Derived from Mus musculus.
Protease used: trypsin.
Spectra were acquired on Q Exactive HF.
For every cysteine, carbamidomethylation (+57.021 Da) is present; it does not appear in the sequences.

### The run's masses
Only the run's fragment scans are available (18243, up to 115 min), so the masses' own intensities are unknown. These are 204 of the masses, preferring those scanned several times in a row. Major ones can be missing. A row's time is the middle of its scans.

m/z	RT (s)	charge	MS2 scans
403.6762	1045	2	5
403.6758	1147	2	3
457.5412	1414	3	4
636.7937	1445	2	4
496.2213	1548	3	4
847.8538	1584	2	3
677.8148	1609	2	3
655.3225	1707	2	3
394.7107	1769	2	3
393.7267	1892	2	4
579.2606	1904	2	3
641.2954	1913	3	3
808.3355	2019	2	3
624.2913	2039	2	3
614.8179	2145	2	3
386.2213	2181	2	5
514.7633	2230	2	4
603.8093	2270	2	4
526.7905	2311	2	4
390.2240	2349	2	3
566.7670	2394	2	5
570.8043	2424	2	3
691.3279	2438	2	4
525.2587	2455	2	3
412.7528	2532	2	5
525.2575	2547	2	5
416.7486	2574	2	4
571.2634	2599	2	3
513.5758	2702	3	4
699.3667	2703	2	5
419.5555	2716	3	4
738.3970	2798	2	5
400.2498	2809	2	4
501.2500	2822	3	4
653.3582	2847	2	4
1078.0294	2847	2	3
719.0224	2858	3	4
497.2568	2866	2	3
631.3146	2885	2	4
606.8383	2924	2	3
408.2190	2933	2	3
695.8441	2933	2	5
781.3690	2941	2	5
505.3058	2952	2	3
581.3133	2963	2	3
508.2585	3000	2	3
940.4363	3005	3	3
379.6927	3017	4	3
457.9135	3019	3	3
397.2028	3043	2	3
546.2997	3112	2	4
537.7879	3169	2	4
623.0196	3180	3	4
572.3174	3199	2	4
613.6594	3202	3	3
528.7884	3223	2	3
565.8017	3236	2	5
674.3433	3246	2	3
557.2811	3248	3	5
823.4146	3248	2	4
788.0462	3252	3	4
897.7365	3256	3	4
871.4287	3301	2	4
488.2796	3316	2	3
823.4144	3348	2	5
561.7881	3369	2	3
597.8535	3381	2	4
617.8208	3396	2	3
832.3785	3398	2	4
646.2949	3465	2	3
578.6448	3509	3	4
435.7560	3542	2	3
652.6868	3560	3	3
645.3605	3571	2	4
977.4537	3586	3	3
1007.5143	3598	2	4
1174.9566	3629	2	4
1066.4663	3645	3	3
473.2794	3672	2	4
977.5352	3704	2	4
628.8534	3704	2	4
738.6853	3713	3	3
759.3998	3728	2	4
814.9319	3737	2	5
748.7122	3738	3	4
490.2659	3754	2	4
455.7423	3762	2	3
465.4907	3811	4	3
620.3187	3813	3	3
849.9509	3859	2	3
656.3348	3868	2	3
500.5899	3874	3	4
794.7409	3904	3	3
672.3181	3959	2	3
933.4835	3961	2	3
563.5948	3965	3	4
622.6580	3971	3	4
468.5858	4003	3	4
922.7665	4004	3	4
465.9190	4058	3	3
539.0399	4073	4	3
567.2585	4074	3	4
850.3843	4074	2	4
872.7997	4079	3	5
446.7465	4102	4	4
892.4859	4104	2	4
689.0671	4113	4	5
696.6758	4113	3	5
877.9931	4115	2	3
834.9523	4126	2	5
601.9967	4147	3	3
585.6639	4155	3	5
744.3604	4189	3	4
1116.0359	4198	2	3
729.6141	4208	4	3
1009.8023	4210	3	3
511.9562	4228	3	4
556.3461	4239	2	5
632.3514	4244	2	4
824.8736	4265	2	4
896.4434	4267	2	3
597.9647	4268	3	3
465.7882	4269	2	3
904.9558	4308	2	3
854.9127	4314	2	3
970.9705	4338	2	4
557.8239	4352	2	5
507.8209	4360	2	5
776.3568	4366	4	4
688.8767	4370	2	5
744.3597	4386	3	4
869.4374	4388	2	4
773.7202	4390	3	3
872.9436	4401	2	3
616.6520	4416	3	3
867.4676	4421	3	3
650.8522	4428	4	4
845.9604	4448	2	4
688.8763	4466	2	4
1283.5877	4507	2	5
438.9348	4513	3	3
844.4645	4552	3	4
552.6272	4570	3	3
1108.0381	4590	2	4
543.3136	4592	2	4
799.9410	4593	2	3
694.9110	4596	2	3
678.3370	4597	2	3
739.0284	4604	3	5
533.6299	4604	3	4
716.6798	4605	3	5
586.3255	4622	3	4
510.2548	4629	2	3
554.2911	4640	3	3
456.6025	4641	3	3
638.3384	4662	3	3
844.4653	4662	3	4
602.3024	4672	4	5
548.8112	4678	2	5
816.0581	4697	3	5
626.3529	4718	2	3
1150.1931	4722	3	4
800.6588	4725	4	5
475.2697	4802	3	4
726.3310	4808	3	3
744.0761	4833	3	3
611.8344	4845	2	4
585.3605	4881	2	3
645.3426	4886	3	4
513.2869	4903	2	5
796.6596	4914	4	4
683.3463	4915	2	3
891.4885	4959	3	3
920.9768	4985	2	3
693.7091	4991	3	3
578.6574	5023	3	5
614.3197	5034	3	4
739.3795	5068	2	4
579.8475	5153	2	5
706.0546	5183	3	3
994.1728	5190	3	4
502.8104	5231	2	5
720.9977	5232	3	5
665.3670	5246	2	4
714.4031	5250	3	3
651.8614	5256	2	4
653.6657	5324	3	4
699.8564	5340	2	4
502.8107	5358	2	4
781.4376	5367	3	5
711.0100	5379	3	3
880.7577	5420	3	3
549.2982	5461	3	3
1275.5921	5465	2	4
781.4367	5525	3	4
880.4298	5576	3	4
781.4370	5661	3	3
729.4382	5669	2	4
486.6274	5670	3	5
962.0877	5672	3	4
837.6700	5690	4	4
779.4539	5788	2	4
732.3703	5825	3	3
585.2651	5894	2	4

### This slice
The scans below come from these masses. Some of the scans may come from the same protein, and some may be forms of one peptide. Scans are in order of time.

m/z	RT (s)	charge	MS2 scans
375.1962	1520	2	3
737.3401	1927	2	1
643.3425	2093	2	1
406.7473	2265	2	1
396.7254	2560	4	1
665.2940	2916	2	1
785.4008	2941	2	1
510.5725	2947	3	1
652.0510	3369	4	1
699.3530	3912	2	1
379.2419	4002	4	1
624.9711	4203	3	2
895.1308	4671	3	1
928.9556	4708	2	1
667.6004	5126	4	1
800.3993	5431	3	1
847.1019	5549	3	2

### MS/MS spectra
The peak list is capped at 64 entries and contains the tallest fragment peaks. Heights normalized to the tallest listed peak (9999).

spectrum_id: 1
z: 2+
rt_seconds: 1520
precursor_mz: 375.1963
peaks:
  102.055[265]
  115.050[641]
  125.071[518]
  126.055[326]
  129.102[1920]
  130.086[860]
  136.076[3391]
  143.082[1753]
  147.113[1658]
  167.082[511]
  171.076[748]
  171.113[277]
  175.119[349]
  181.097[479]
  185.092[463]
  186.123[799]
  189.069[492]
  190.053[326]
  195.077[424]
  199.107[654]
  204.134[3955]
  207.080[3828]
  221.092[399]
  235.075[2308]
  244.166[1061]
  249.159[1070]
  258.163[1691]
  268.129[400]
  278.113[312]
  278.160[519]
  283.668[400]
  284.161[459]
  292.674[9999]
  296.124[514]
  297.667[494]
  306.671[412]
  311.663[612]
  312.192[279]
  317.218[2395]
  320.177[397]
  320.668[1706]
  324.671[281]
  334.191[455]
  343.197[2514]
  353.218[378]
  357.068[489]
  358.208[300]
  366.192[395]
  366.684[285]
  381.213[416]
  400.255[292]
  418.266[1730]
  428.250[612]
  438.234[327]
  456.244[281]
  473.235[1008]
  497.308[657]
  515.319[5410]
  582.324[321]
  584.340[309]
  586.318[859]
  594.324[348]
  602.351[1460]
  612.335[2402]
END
Peak identities:
  147.11 y1 +K
  204.13 y2 +G
  317.22 y3 +I
  418.27 y4 +T
  515.32 y5 +P
  258.16 y5++
  602.35 y6 +S
  235.08 b2 +M[+15.9949]S
  129.10 y1-H2O
  130.09 y1-NH3
  186.12 y2-H2O
  400.26 y4-H2O
  497.31 y5-H2O
  249.16 y5-H2O++
  584.34 y6-H2O
  292.67 y6-H2O++
  171.08 b2-CH4SO
  268.13 b3-CH4SO
  207.08 a2
  343.20 precursor-CH4SO++
  366.19 precursor-H2O++
  366.68 precursor-NH3++
  167.08 internal SP-H2O
  171.11 internal IG
  181.10 internal PT-H2O
  185.09 internal SP
  199.11 internal PT
  312.19 internal PTI
Peptide candidates: {"M[+15.9949]SPTIGK": 0.99}

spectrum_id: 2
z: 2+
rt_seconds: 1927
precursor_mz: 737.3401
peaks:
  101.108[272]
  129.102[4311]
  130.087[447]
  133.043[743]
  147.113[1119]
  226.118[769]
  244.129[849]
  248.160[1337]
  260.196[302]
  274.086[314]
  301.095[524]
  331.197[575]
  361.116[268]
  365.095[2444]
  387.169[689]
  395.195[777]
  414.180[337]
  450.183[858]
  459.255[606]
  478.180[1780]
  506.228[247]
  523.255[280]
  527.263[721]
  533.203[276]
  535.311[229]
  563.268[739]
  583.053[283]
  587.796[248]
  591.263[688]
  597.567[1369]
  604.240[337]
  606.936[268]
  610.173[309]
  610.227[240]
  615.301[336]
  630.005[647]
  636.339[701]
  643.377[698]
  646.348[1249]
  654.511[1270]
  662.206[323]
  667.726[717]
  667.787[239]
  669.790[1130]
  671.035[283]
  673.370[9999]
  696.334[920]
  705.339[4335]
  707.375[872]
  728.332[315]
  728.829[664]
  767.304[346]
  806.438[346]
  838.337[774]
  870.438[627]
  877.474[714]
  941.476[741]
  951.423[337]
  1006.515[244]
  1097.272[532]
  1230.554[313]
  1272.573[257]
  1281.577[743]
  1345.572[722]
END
Peak identities:
  147.11 y1 +K
  248.16 y2 +T
  395.20 y3 +M[+15.9949]
  523.26 y4 +Q
  636.34 y5 +L
  707.38 y6 +A
  870.44 y7 +Y
  941.48 y8 +A
  1230.55 y10 +CE
  1345.57 y11 +D
  244.13 b2 +KD
  533.20 b4 +CE
  604.24 b5 +A
  767.30 b6 +Y
  838.34 b7 +A
  951.42 b8 +L
  129.10 y1-H2O
  130.09 y1-NH3
  331.20 y3-CH4SO
  459.26 y4-CH4SO
  506.23 y4-NH3
  643.38 y6-CH4SO
  806.44 y7-CH4SO
  877.47 y8-CH4SO
  1006.52 y9-CH4SO
  1281.58 y11-CH4SO
  226.12 b2-H2O
  101.11 a1
  705.34 precursor-CH4SO++
  728.33 precursor-H2O++
  728.83 precursor-NH3++
  361.12 internal CEA
  133.04 imm C(cam)
Peptide candidates: {"KDCEAYALQM[+15.9949]TK": 0.99}

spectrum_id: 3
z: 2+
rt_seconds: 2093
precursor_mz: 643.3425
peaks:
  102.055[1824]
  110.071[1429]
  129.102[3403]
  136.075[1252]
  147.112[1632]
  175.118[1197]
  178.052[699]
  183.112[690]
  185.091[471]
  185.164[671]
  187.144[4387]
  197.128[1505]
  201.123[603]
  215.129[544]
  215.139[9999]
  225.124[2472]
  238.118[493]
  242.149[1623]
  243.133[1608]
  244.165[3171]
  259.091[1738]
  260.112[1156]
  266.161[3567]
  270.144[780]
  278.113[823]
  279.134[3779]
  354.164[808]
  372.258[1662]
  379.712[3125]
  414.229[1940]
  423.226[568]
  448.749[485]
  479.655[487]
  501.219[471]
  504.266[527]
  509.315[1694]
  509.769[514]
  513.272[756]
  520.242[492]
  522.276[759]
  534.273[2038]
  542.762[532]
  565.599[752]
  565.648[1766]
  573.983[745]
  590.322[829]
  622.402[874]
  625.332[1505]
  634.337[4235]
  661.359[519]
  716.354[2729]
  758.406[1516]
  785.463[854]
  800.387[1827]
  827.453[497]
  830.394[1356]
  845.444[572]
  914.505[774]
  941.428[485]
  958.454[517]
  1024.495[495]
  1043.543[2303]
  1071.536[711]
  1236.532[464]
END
Peak identities:
  147.11 y1 +K
  244.17 y2 +P
  372.26 y3 +K
  509.32 y4 +H
  622.40 y5 +I
  785.46 y6 +Y
  914.51 y7 +E
  1043.54 y8 +E
  522.28 y8++
  243.13 b2 +EI
  501.22 b4 +EE
  129.10 y1-H2O
  448.75 y7-H2O++
  513.27 y8-H2O++
  225.12 b2-H2O
  354.16 b3-H2O
  1024.50 b8-H2O
  102.06 a1
  215.14 a2
  634.34 precursor-H2O++
  259.09 internal EE
  266.16 internal HK
  110.07 imm H
  136.08 imm Y
Peptide candidates: {"EIEEYIHKPK": 0.99}

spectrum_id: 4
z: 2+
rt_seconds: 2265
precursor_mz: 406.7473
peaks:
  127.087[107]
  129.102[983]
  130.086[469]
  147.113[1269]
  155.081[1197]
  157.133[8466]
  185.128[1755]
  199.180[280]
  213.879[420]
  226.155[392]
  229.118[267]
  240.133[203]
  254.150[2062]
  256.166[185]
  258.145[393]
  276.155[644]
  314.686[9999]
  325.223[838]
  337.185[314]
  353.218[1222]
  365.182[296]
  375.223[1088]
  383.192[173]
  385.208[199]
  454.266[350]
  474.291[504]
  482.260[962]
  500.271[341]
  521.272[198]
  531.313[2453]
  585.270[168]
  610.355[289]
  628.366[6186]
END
Peak identities:
  147.11 y1 +K
  276.16 y2 +E
  375.22 y3 +V
  474.29 y4 +V
  531.31 y5 +G
  628.37 y6 +P
  314.69 y6++
  185.13 b2 +AI
  129.10 y1-H2O
  130.09 y1-NH3
  258.15 y2-H2O
  610.36 y6-H2O
  157.13 a2
  127.09 internal PG-CO
  155.08 internal PG
  229.12 internal VE
  254.15 internal PGV
  256.17 internal GVV
  353.22 internal PGVV
  385.21 internal GVVE
  482.26 internal PGVVE
Peptide candidates: {"AIPGVVEK": 0.99}

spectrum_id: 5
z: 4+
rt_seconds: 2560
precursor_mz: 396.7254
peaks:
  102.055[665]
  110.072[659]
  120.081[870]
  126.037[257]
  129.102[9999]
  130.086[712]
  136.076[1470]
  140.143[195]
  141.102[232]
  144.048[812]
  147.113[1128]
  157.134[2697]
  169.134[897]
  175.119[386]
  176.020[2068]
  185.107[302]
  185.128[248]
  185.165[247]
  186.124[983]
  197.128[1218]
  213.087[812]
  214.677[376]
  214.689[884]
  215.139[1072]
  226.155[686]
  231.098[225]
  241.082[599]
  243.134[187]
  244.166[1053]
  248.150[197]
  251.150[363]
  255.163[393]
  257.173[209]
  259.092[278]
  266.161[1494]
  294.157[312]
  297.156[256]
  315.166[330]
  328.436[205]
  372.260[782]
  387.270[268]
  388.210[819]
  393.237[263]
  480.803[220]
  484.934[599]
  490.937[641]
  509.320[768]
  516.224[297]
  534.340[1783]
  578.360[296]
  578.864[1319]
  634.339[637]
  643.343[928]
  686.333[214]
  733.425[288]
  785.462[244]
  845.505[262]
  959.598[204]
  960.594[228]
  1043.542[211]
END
Relative to scan 3, the neutral mass is about 298.20 Da heavier. The peaks in common include scan 3's y1, y2, y3, y4, y6 and y8.
Peak identities:
  147.11 y1 +K
  244.17 y2 +P
  372.26 y3 +K
  509.32 y4 +H
  255.16 y4++
  785.46 y6 +YI
  393.24 y6++
  1043.54 y8 +EE
  643.34 y10++ +EI
  490.94 y12+++ +GK
  129.10 y1-H2O
  130.09 y1-NH3
  226.16 y2-H2O
  634.34 y10-H2O++
  141.10 b3-H2O++
  297.16 internal GKE-H2O
  315.17 internal GKE
  102.06 imm E
  110.07 imm H
  136.08 imm Y
Peptide candidates: {"LGKEIEEYIHKPK": 0.99}

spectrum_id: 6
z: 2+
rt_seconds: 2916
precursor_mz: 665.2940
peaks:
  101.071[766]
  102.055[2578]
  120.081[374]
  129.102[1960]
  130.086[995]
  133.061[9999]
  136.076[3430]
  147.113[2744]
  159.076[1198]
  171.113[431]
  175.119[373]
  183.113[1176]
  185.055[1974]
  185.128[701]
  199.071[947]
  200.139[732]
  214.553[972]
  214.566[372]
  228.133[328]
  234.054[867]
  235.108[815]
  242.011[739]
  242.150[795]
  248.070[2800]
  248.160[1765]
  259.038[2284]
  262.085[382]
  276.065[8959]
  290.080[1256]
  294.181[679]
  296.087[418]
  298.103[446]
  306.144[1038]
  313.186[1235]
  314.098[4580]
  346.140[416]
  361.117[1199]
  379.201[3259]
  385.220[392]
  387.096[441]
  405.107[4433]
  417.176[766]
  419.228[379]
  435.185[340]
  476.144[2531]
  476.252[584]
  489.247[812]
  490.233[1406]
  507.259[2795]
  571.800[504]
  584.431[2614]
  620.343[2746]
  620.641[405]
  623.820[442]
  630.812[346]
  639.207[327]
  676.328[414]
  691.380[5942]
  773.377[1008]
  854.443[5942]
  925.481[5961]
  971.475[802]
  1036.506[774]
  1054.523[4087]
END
Peak identities:
  147.11 y1 +K
  248.16 y2 +T
  379.20 y3 +M
  507.26 y4 +Q
  620.34 y5 +L
  691.38 y6 +A
  854.44 y7 +Y
  925.48 y8 +A
  1054.52 y9 +E
  276.07 b2 +DC
  405.11 b3 +E
  476.14 b4 +A
  639.21 b5 +Y
  129.10 y1-H2O
  130.09 y1-NH3
  489.25 y4-H2O
  490.23 y4-NH3
  1036.51 y9-H2O
  387.10 b3-H2O
  248.07 a2
  185.13 internal AL
  235.11 internal AY
  242.15 internal LQ
  262.09 internal CE-CO
  290.08 internal CE
  306.14 internal AYA
  313.19 internal ALQ
  361.12 internal CEA
  419.23 internal AYAL
  435.19 internal EAYA
  476.25 internal YALQ
  101.07 imm Q
  102.06 imm E
  136.08 imm Y
Peptide candidates: {"DCEAYALQMTK": 0.99}

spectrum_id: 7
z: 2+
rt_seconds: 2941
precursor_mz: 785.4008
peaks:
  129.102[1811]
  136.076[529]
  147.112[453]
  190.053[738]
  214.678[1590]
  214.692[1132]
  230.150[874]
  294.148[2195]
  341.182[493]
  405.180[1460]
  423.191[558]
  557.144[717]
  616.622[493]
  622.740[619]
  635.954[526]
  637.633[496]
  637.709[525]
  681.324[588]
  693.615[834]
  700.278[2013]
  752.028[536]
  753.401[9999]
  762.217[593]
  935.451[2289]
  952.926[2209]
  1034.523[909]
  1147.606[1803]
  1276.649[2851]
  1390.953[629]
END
Peak identities:
  147.11 y1 +K
  294.15 y2 +M[+15.9949]
  423.19 y3 +E
  935.45 b9
  1034.52 b10 +V
  1147.61 b11 +I
  1276.65 b12 +E
  129.10 y1-H2O
  230.15 y2-CH4SO
  405.18 y3-H2O
  753.40 precursor-CH4SO++
Peptide candidates: {"RLGFATSSDVIEM[+15.9949]K": 0.90}

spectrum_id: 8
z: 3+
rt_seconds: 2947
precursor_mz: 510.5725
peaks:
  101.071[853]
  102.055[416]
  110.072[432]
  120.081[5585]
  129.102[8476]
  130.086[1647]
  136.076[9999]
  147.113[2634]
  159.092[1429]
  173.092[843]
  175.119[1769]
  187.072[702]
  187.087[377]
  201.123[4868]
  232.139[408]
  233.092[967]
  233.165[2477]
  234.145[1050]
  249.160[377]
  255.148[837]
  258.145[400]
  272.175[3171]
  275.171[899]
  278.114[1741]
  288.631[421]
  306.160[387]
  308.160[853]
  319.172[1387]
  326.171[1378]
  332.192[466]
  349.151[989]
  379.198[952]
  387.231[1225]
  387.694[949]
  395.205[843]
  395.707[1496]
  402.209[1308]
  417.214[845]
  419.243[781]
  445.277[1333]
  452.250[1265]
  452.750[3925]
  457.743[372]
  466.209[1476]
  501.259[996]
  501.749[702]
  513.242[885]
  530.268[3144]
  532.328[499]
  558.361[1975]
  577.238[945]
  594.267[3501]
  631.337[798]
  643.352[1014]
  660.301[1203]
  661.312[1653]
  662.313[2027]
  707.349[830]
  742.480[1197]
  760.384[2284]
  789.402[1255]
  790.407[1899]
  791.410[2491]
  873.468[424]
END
Peak identities:
  175.12 y1 +R
  232.14 y2 +G
  319.17 y3 +S
  466.21 y4 +M[+15.9949]
  594.27 y5 +Q
  707.35 y6 +I
  660.30 b6
  402.21 y4-CH4SO
  530.27 y5-CH4SO
  577.24 y5-NH3
  288.63 y5-H2O++
  643.35 y6-CH4SO
  513.24 b5-H2O
  272.18 a2
  101.07 imm Q
  102.06 imm E
  136.08 imm Y
  159.09 imm W
Peptide candidates: {"WISSGEYIQM[+15.9949]SGR": 0.99}

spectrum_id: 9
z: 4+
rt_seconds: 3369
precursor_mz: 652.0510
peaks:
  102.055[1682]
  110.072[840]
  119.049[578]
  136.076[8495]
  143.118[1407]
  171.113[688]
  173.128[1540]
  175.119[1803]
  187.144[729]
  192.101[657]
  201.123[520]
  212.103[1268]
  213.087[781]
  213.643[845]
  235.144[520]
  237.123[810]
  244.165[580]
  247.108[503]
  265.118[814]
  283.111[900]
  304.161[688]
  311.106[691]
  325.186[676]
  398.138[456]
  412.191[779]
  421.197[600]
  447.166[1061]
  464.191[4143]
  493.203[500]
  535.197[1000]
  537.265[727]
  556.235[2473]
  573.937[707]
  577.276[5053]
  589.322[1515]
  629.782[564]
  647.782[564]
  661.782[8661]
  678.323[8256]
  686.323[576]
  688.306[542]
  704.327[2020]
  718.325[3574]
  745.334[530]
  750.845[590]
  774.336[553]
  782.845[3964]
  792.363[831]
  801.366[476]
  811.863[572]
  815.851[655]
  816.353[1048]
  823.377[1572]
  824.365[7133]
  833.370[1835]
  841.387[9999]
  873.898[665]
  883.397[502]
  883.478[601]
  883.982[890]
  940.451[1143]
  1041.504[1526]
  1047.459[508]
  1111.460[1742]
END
Peak identities:
  175.12 y1 +R
  304.16 y2 +E
  464.19 y3 +C
  577.28 y4 +L
  678.32 y5 +T
  841.39 y6 +Y
  421.20 y6++
  940.45 y7 +V
  1041.50 y8 +T
  311.11 b2 +M[+15.9949]Y
  398.14 b3 +S
  535.20 b4 +H
  745.33 b6 +PL
  1111.46 b9 +HND
  556.24 b9++
  661.78 b11++ +PN
  718.33 b12++ +L
  782.85 b13++ +E
  833.37 b14++ +T
  447.17 y3-NH3
  823.38 y6-H2O
  824.37 y6-NH3
  412.19 y6-H2O++
  247.11 b2-CH4SO
  1047.46 b9-CH4SO
  774.34 b13-NH3++
  873.90 b15-H2O++
  283.11 a2
  173.13 internal TV-CO
  201.12 internal TV
  212.10 internal PN
  213.09 internal DP
  237.12 internal YT-CO
  265.12 internal YT
  325.19 internal PNL
  102.06 imm E
  110.07 imm H
  136.08 imm Y
Peptide candidates: {"M[+15.9949]YSHPLHNDPNLETVYTLCER": 0.99}

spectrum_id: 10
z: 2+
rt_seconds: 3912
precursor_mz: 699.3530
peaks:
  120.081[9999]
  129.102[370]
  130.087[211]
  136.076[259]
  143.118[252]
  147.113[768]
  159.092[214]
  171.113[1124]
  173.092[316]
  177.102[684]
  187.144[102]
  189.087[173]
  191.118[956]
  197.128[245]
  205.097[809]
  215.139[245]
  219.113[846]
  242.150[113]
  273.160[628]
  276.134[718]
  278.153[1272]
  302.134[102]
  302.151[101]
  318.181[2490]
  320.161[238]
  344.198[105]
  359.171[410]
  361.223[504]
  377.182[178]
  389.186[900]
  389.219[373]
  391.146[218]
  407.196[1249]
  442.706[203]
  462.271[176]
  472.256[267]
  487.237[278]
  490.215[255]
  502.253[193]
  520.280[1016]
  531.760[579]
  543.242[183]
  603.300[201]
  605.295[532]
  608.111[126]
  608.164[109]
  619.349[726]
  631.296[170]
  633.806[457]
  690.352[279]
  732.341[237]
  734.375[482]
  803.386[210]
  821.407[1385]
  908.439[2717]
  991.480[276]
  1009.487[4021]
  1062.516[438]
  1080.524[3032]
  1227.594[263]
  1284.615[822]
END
Peak identities:
  147.11 y1 +K
  278.15 y2 +M
  407.20 y3 +E
  520.28 y4 +I
  619.35 y5 +V
  734.38 y6 +D
  821.41 y7 +S
  908.44 y8 +S
  1009.49 y9 +T
  1080.52 y10 +A
  1227.59 y11 +F
  1284.62 y12 +G
  171.11 b2 +LG
  318.18 b3 +F
  389.22 b4 +A
  129.10 y1-H2O
  130.09 y1-NH3
  389.19 y3-H2O
  991.48 y9-H2O
  1062.52 y10-H2O
  531.76 y10-H2O++
  605.30 y11-H2O++
  633.81 y12-H2O++
  472.26 b5-H2O
  143.12 a2
  361.22 a4
  690.35 precursor-H2O++
  173.09 internal AT
  177.10 internal GF-CO
  189.09 internal TS
  191.12 internal FA-CO
  205.10 internal GF
  219.11 internal FA
  276.13 internal GFA
  302.13 internal SDV
  302.15 internal FAT-H2O
  320.16 internal FAT
  377.18 internal GFAT
  391.15 internal TSSD
  120.08 imm F
Peptide candidates: {"LGFATSSDVIEMK": 0.99}

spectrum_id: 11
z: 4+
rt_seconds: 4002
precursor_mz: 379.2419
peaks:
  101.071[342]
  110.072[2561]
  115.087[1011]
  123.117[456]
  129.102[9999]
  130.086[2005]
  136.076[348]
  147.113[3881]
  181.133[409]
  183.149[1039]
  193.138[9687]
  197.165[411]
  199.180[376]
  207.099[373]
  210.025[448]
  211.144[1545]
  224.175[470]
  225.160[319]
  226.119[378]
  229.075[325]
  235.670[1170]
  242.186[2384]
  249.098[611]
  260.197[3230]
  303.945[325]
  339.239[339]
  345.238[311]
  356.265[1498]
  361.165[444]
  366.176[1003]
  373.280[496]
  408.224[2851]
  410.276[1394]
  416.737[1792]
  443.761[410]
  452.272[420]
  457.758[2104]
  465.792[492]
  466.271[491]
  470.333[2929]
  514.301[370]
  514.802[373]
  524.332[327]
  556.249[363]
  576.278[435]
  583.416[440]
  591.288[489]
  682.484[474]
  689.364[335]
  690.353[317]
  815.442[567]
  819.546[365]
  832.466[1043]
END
Peak identities:
  147.11 y1 +K
  260.20 y2 +L
  373.28 y3 +L
  470.33 y4 +P
  235.67 y4++
  583.42 y5 +L
  682.48 y6 +V
  819.55 y7 +H
  410.28 y7++
  524.33 y9++ +VE
  242.19 b2 +KL
  339.24 b3 +P
  832.47 b7
  416.74 b7++
  466.27 b8++ +V
  129.10 y1-H2O
  130.09 y1-NH3
  465.79 y8-H2O++
  224.18 b2-H2O
  225.16 b2-NH3
  815.44 b7-NH3
  408.22 b7-NH3++
  457.76 b8-NH3++
  514.30 b9-NH3++
  183.15 internal LP-CO
  211.14 internal LP
  226.12 internal PQ
  366.18 internal VEH
  591.29 internal PQVEH
  690.35 internal PQVEHV
  101.07 imm Q
  110.07 imm H
  514.80 b9-NH3++ 13C
Peptide candidates: {"KLPQVEHVLPLLK": 0.99}

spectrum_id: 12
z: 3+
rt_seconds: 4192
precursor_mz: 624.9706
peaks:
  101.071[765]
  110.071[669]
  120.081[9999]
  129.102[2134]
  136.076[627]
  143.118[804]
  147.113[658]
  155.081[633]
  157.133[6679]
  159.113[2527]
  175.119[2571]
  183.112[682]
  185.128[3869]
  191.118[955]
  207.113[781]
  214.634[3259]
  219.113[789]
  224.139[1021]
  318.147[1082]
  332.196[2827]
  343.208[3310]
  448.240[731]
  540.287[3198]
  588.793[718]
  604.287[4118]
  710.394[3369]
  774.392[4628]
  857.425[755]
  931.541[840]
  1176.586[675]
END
Peak identities:
  175.12 y1 +R
  343.21 y3 +PA
  604.29 y5 +NM[+15.9949]
  774.39 y7 +GI
  185.13 b2 +AL
  332.20 b3 +F
  540.29 y5-CH4SO
  710.39 y7-CH4SO
  857.43 y8-CH4SO
  1176.59 y11-CH4SO
  157.13 a2
  191.12 internal FA-CO
  219.11 internal FA
  318.15 internal M[+15.9949]GI
  120.08 imm F
Peptide candidates: {"ALFATETFAM[+15.9949]GINM[+15.9949]PAR": 0.90}

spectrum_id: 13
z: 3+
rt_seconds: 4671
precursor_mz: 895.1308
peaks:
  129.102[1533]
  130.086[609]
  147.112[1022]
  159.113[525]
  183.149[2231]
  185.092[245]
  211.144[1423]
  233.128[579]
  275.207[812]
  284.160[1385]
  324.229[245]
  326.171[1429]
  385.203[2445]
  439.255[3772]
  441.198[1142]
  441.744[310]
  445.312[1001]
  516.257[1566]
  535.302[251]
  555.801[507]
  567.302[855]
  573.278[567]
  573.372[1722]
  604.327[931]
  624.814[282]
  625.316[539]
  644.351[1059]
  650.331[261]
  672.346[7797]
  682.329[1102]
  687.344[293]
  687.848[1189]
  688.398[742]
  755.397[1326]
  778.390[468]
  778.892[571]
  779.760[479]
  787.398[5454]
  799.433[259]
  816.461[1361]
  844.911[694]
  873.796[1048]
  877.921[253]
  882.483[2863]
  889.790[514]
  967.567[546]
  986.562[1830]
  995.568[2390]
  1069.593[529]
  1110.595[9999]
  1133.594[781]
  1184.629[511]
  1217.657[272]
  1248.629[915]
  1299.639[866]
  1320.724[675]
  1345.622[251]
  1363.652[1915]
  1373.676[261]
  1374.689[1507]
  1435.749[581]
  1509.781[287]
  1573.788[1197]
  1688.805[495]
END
Peak identities:
  147.11 y1 +K
  275.21 y2 +K
  445.31 y4 +GL
  573.37 y5 +Q
  688.40 y6 +D
  816.46 y7 +Q
  986.56 y9 +GI
  1133.59 y10 +M[+15.9949]
  567.30 y10++
  1248.63 y11 +D
  624.81 y11++
  1363.65 y12 +D
  682.33 y12++
  1573.79 y14 +PI
  787.40 y14++
  1688.81 y15 +D
  844.91 y15++
  516.26 b4
  573.28 b5 +G
  672.35 b6 +V
  385.20 b7++ +P
  882.48 b8 +L
  441.74 b8++
  995.57 b9 +L
  1110.60 b10 +D
  555.80 b10++
  604.33 b11++ +P
  1320.72 b12 +I
  1435.75 b13 +D
  877.92 b16++ +DM[+15.9949]G
  129.10 y1-H2O
  130.09 y1-NH3
  799.43 y7-NH3
  1069.59 y10-CH4SO
  535.30 y10-CH4SO++
  1184.63 y11-CH4SO
  650.33 y12-CH4SO++
  1509.78 y14-CH4SO
  755.40 y14-CH4SO++
  778.39 y14-H2O++
  778.89 y14-NH3++
  644.35 a6
  967.57 a9
  873.80 precursor-CH4SO+++
  183.15 internal PL-CO
  211.14 internal PL
  324.23 internal PLL
  326.17 internal LDP
  439.26 internal PLLD
  441.20 internal DPID
Peptide candidates: {"RFPDGVPLLDPIDDM[+15.9949]GIQDQGLKK": 0.99}

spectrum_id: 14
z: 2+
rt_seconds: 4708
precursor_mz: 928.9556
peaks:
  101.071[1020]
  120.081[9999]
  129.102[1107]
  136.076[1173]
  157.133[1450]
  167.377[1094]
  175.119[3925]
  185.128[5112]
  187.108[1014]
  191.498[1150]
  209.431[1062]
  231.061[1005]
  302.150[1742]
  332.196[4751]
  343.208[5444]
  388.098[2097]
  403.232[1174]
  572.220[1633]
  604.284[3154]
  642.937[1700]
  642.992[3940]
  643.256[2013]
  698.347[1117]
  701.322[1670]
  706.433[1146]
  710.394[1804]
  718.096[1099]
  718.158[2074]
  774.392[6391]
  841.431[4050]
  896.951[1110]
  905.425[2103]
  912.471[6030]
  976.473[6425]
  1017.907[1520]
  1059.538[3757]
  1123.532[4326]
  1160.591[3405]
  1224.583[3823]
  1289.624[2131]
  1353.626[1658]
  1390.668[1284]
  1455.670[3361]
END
Compared with scan 12, this peptide measures about 15.99 Da lighter. Recurring here: scan 12's b2, b3, y1, y3, y5 and y7.
Peak identities:
  175.12 y1 +R
  343.21 y3 +PA
  604.28 y5 +NM[+15.9949]
  774.39 y7 +GI
  905.43 y8 +M
  976.47 y9 +A
  1123.53 y10 +F
  1224.58 y11 +T
  1353.63 y12 +E
  185.13 b2 +AL
  332.20 b3 +F
  403.23 b4 +A
  710.39 y7-CH4SO
  841.43 y8-CH4SO
  912.47 y9-CH4SO
  1059.54 y10-CH4SO
  1160.59 y11-CH4SO
  1289.62 y12-CH4SO
  1390.67 y13-CH4SO
  157.13 a2
  896.95 precursor-CH4SO++
  120.08 imm F
Peptide candidates: {"ALFATETFAMGINM[+15.9949]PAR": 0.99}

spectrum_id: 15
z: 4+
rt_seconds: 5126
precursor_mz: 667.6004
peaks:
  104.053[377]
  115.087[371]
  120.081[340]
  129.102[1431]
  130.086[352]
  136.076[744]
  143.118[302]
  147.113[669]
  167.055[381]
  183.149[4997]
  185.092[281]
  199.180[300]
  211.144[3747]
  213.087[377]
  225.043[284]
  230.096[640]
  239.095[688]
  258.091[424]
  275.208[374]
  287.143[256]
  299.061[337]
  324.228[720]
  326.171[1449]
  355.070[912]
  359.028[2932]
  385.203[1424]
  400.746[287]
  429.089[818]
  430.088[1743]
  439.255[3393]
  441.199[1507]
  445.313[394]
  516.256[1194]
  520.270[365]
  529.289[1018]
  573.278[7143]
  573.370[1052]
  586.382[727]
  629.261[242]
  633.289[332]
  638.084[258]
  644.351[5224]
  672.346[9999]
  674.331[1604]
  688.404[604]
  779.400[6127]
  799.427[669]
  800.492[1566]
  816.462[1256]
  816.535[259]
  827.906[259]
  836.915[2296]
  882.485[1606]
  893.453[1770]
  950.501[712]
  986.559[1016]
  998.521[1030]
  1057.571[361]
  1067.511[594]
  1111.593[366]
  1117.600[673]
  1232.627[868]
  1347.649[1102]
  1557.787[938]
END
Relative to scan 13, the neutral mass is about 16.00 Da lighter. Recurring here: scan 13's b8, y1, y2, y4, y5, y6, y7 and y9. Shifted by that mass, divided by the ion's charge: scan 13's y10 to 1117.60, y11 to 1232.63, y12 to 1347.65, y12++ to 674.33, y14 to 1557.79.
Peak identities:
  147.11 y1 +K
  275.21 y2 +K
  445.31 y4 +GL
  573.37 y5 +Q
  688.40 y6 +D
  816.46 y7 +Q
  986.56 y9 +GI
  1117.60 y10 +M
  1232.63 y11 +D
  1347.65 y12 +D
  674.33 y12++
  1557.79 y14 +PI
  779.40 y14++
  836.92 y15++ +D
  893.45 y16++ +L
  998.52 y18++ +PL
  516.26 b4
  573.28 b5 +G
  287.14 b5++
  672.35 b6 +V
  385.20 b7++ +P
  882.49 b8 +L
  129.10 y1-H2O
  130.09 y1-NH3
  799.43 y7-NH3
  827.91 y15-H2O++
  644.35 a6
  183.15 internal PL-CO
  185.09 internal PD-CO
  211.14 internal PL
  213.09 internal PD
  324.23 internal PLL
  326.17 internal LDP
  439.26 internal PLLD
  441.20 internal DPID
  629.26 internal PIDDMG
  104.05 imm M
  120.08 imm F
Peptide candidates: {"RFPDGVPLLDPIDDMGIQDQGLKK": 0.99}

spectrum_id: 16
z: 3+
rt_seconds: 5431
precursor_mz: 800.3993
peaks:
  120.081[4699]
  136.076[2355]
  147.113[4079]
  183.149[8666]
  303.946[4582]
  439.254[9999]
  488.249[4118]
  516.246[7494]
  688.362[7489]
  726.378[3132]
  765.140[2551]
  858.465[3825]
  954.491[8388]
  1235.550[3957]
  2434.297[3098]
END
Peak identities:
  147.11 y1 +K
  688.36 y6
  858.47 y8 +GI
  1235.55 y11 +DDM[+15.9949]
  516.25 b5
  726.38 b7 +PL
  954.49 b9 +LD
  488.25 a5
  439.25 internal PLLD
  120.08 imm F
Peptide candidates: {"FPDGVPLLDPIDDM[+15.9949]GIQDQGLK": 0.90}

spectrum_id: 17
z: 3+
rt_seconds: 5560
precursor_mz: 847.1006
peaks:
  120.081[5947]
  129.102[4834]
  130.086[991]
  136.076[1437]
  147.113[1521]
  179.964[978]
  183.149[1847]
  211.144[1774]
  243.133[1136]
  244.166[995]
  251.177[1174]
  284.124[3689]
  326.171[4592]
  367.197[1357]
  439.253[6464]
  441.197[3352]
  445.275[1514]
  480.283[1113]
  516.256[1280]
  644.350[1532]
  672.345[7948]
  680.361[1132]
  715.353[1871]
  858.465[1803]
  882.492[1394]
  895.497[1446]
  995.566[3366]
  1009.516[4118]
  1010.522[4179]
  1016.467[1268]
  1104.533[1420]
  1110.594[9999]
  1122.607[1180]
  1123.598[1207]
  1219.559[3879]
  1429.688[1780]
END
Compared with scan 15, the neutral mass is about 128.09 Da lighter. Recurring here: scan 15's b4, b6 and y1. Moved by the same mass: that scan's y5 to 445.28 (y4 here), y9 to 858.47 (y8 here), y11 to 1104.53 (y10 here), y12 to 1219.56 (y11 here), y14 to 1429.69 (y13 here).
Peak identities:
  147.11 y1 +K
  445.28 y4 +QGL
  858.47 y8
  1104.53 y10 +DM
  1219.56 y11 +D
  1429.69 y13 +PI
  715.35 y13++
  516.26 b4
  672.35 b6 +GV
  995.57 b9 +PLL
  1110.59 b10 +D
  129.10 y1-H2O
  130.09 y1-NH3
  644.35 a6
  183.15 internal PL-CO
  211.14 internal PL
  326.17 internal LDP
  439.25 internal PLLD
  441.20 internal DPID
  120.08 imm F
Peptide candidates: {"RFPDGVPLLDPIDDMGIQDQGLK": 0.90}
Probable co-eluting peptide: GPELGPETSM[+15.9949]EGDVLDTLEALGYK, 3+, precursor 846.40. Ions: b3 284.12, y3 367.20, y4 480.28, y6 680.36, y9 1009.52, y10 1122.61

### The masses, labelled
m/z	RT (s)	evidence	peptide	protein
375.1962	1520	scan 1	M[+15.9949]SPTIGK	Mtrex
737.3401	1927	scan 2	KDCEAYALQM[+15.9949]TK	Mtrex
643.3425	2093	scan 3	EIEEYIHKPK	Mtrex
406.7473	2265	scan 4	AIPGVVEK	Mtrex
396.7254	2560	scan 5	LGKEIEEYIHKPK	Mtrex
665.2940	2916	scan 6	DCEAYALQMTK	Mtrex
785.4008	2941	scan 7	RLGFATSSDVIEM[+15.9949]K	Mtrex
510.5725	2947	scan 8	WISSGEYIQM[+15.9949]SGR	Mtrex
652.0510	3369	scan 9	M[+15.9949]YSHPLHNDPNLETVYTLCER	Mtrex
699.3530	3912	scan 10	LGFATSSDVIEMK	Mtrex
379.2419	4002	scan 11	KLPQVEHVLPLLK	Mtrex
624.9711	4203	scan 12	ALFATETFAM[+15.9949]GINM[+15.9949]PAR	Mtrex
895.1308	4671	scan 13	RFPDGVPLLDPIDDM[+15.9949]GIQDQGLKK	Mtrex
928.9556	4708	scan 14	ALFATETFAMGINM[+15.9949]PAR	Mtrex
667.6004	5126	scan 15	RFPDGVPLLDPIDDMGIQDQGLKK	Mtrex
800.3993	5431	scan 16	FPDGVPLLDPIDDM[+15.9949]GIQDQGLK	Mtrex
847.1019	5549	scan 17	RFPDGVPLLDPIDDMGIQDQGLK	Mtrex

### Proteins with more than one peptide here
- Scans 1, 2, 3, 4, 5, 6, 7, 8, 9, 10, 11, 12, 13, 14, 15, 16 and 17: 15 peptides of Exosome RNA helicase MTR4 (Mtrex, Q9CZU3). These scans cover residues 395-406, 435-447, 476-492, 509-521, 541-547, 595-602, 634-646, 767-790, 802-822 and 858-871 of its 1040 residues.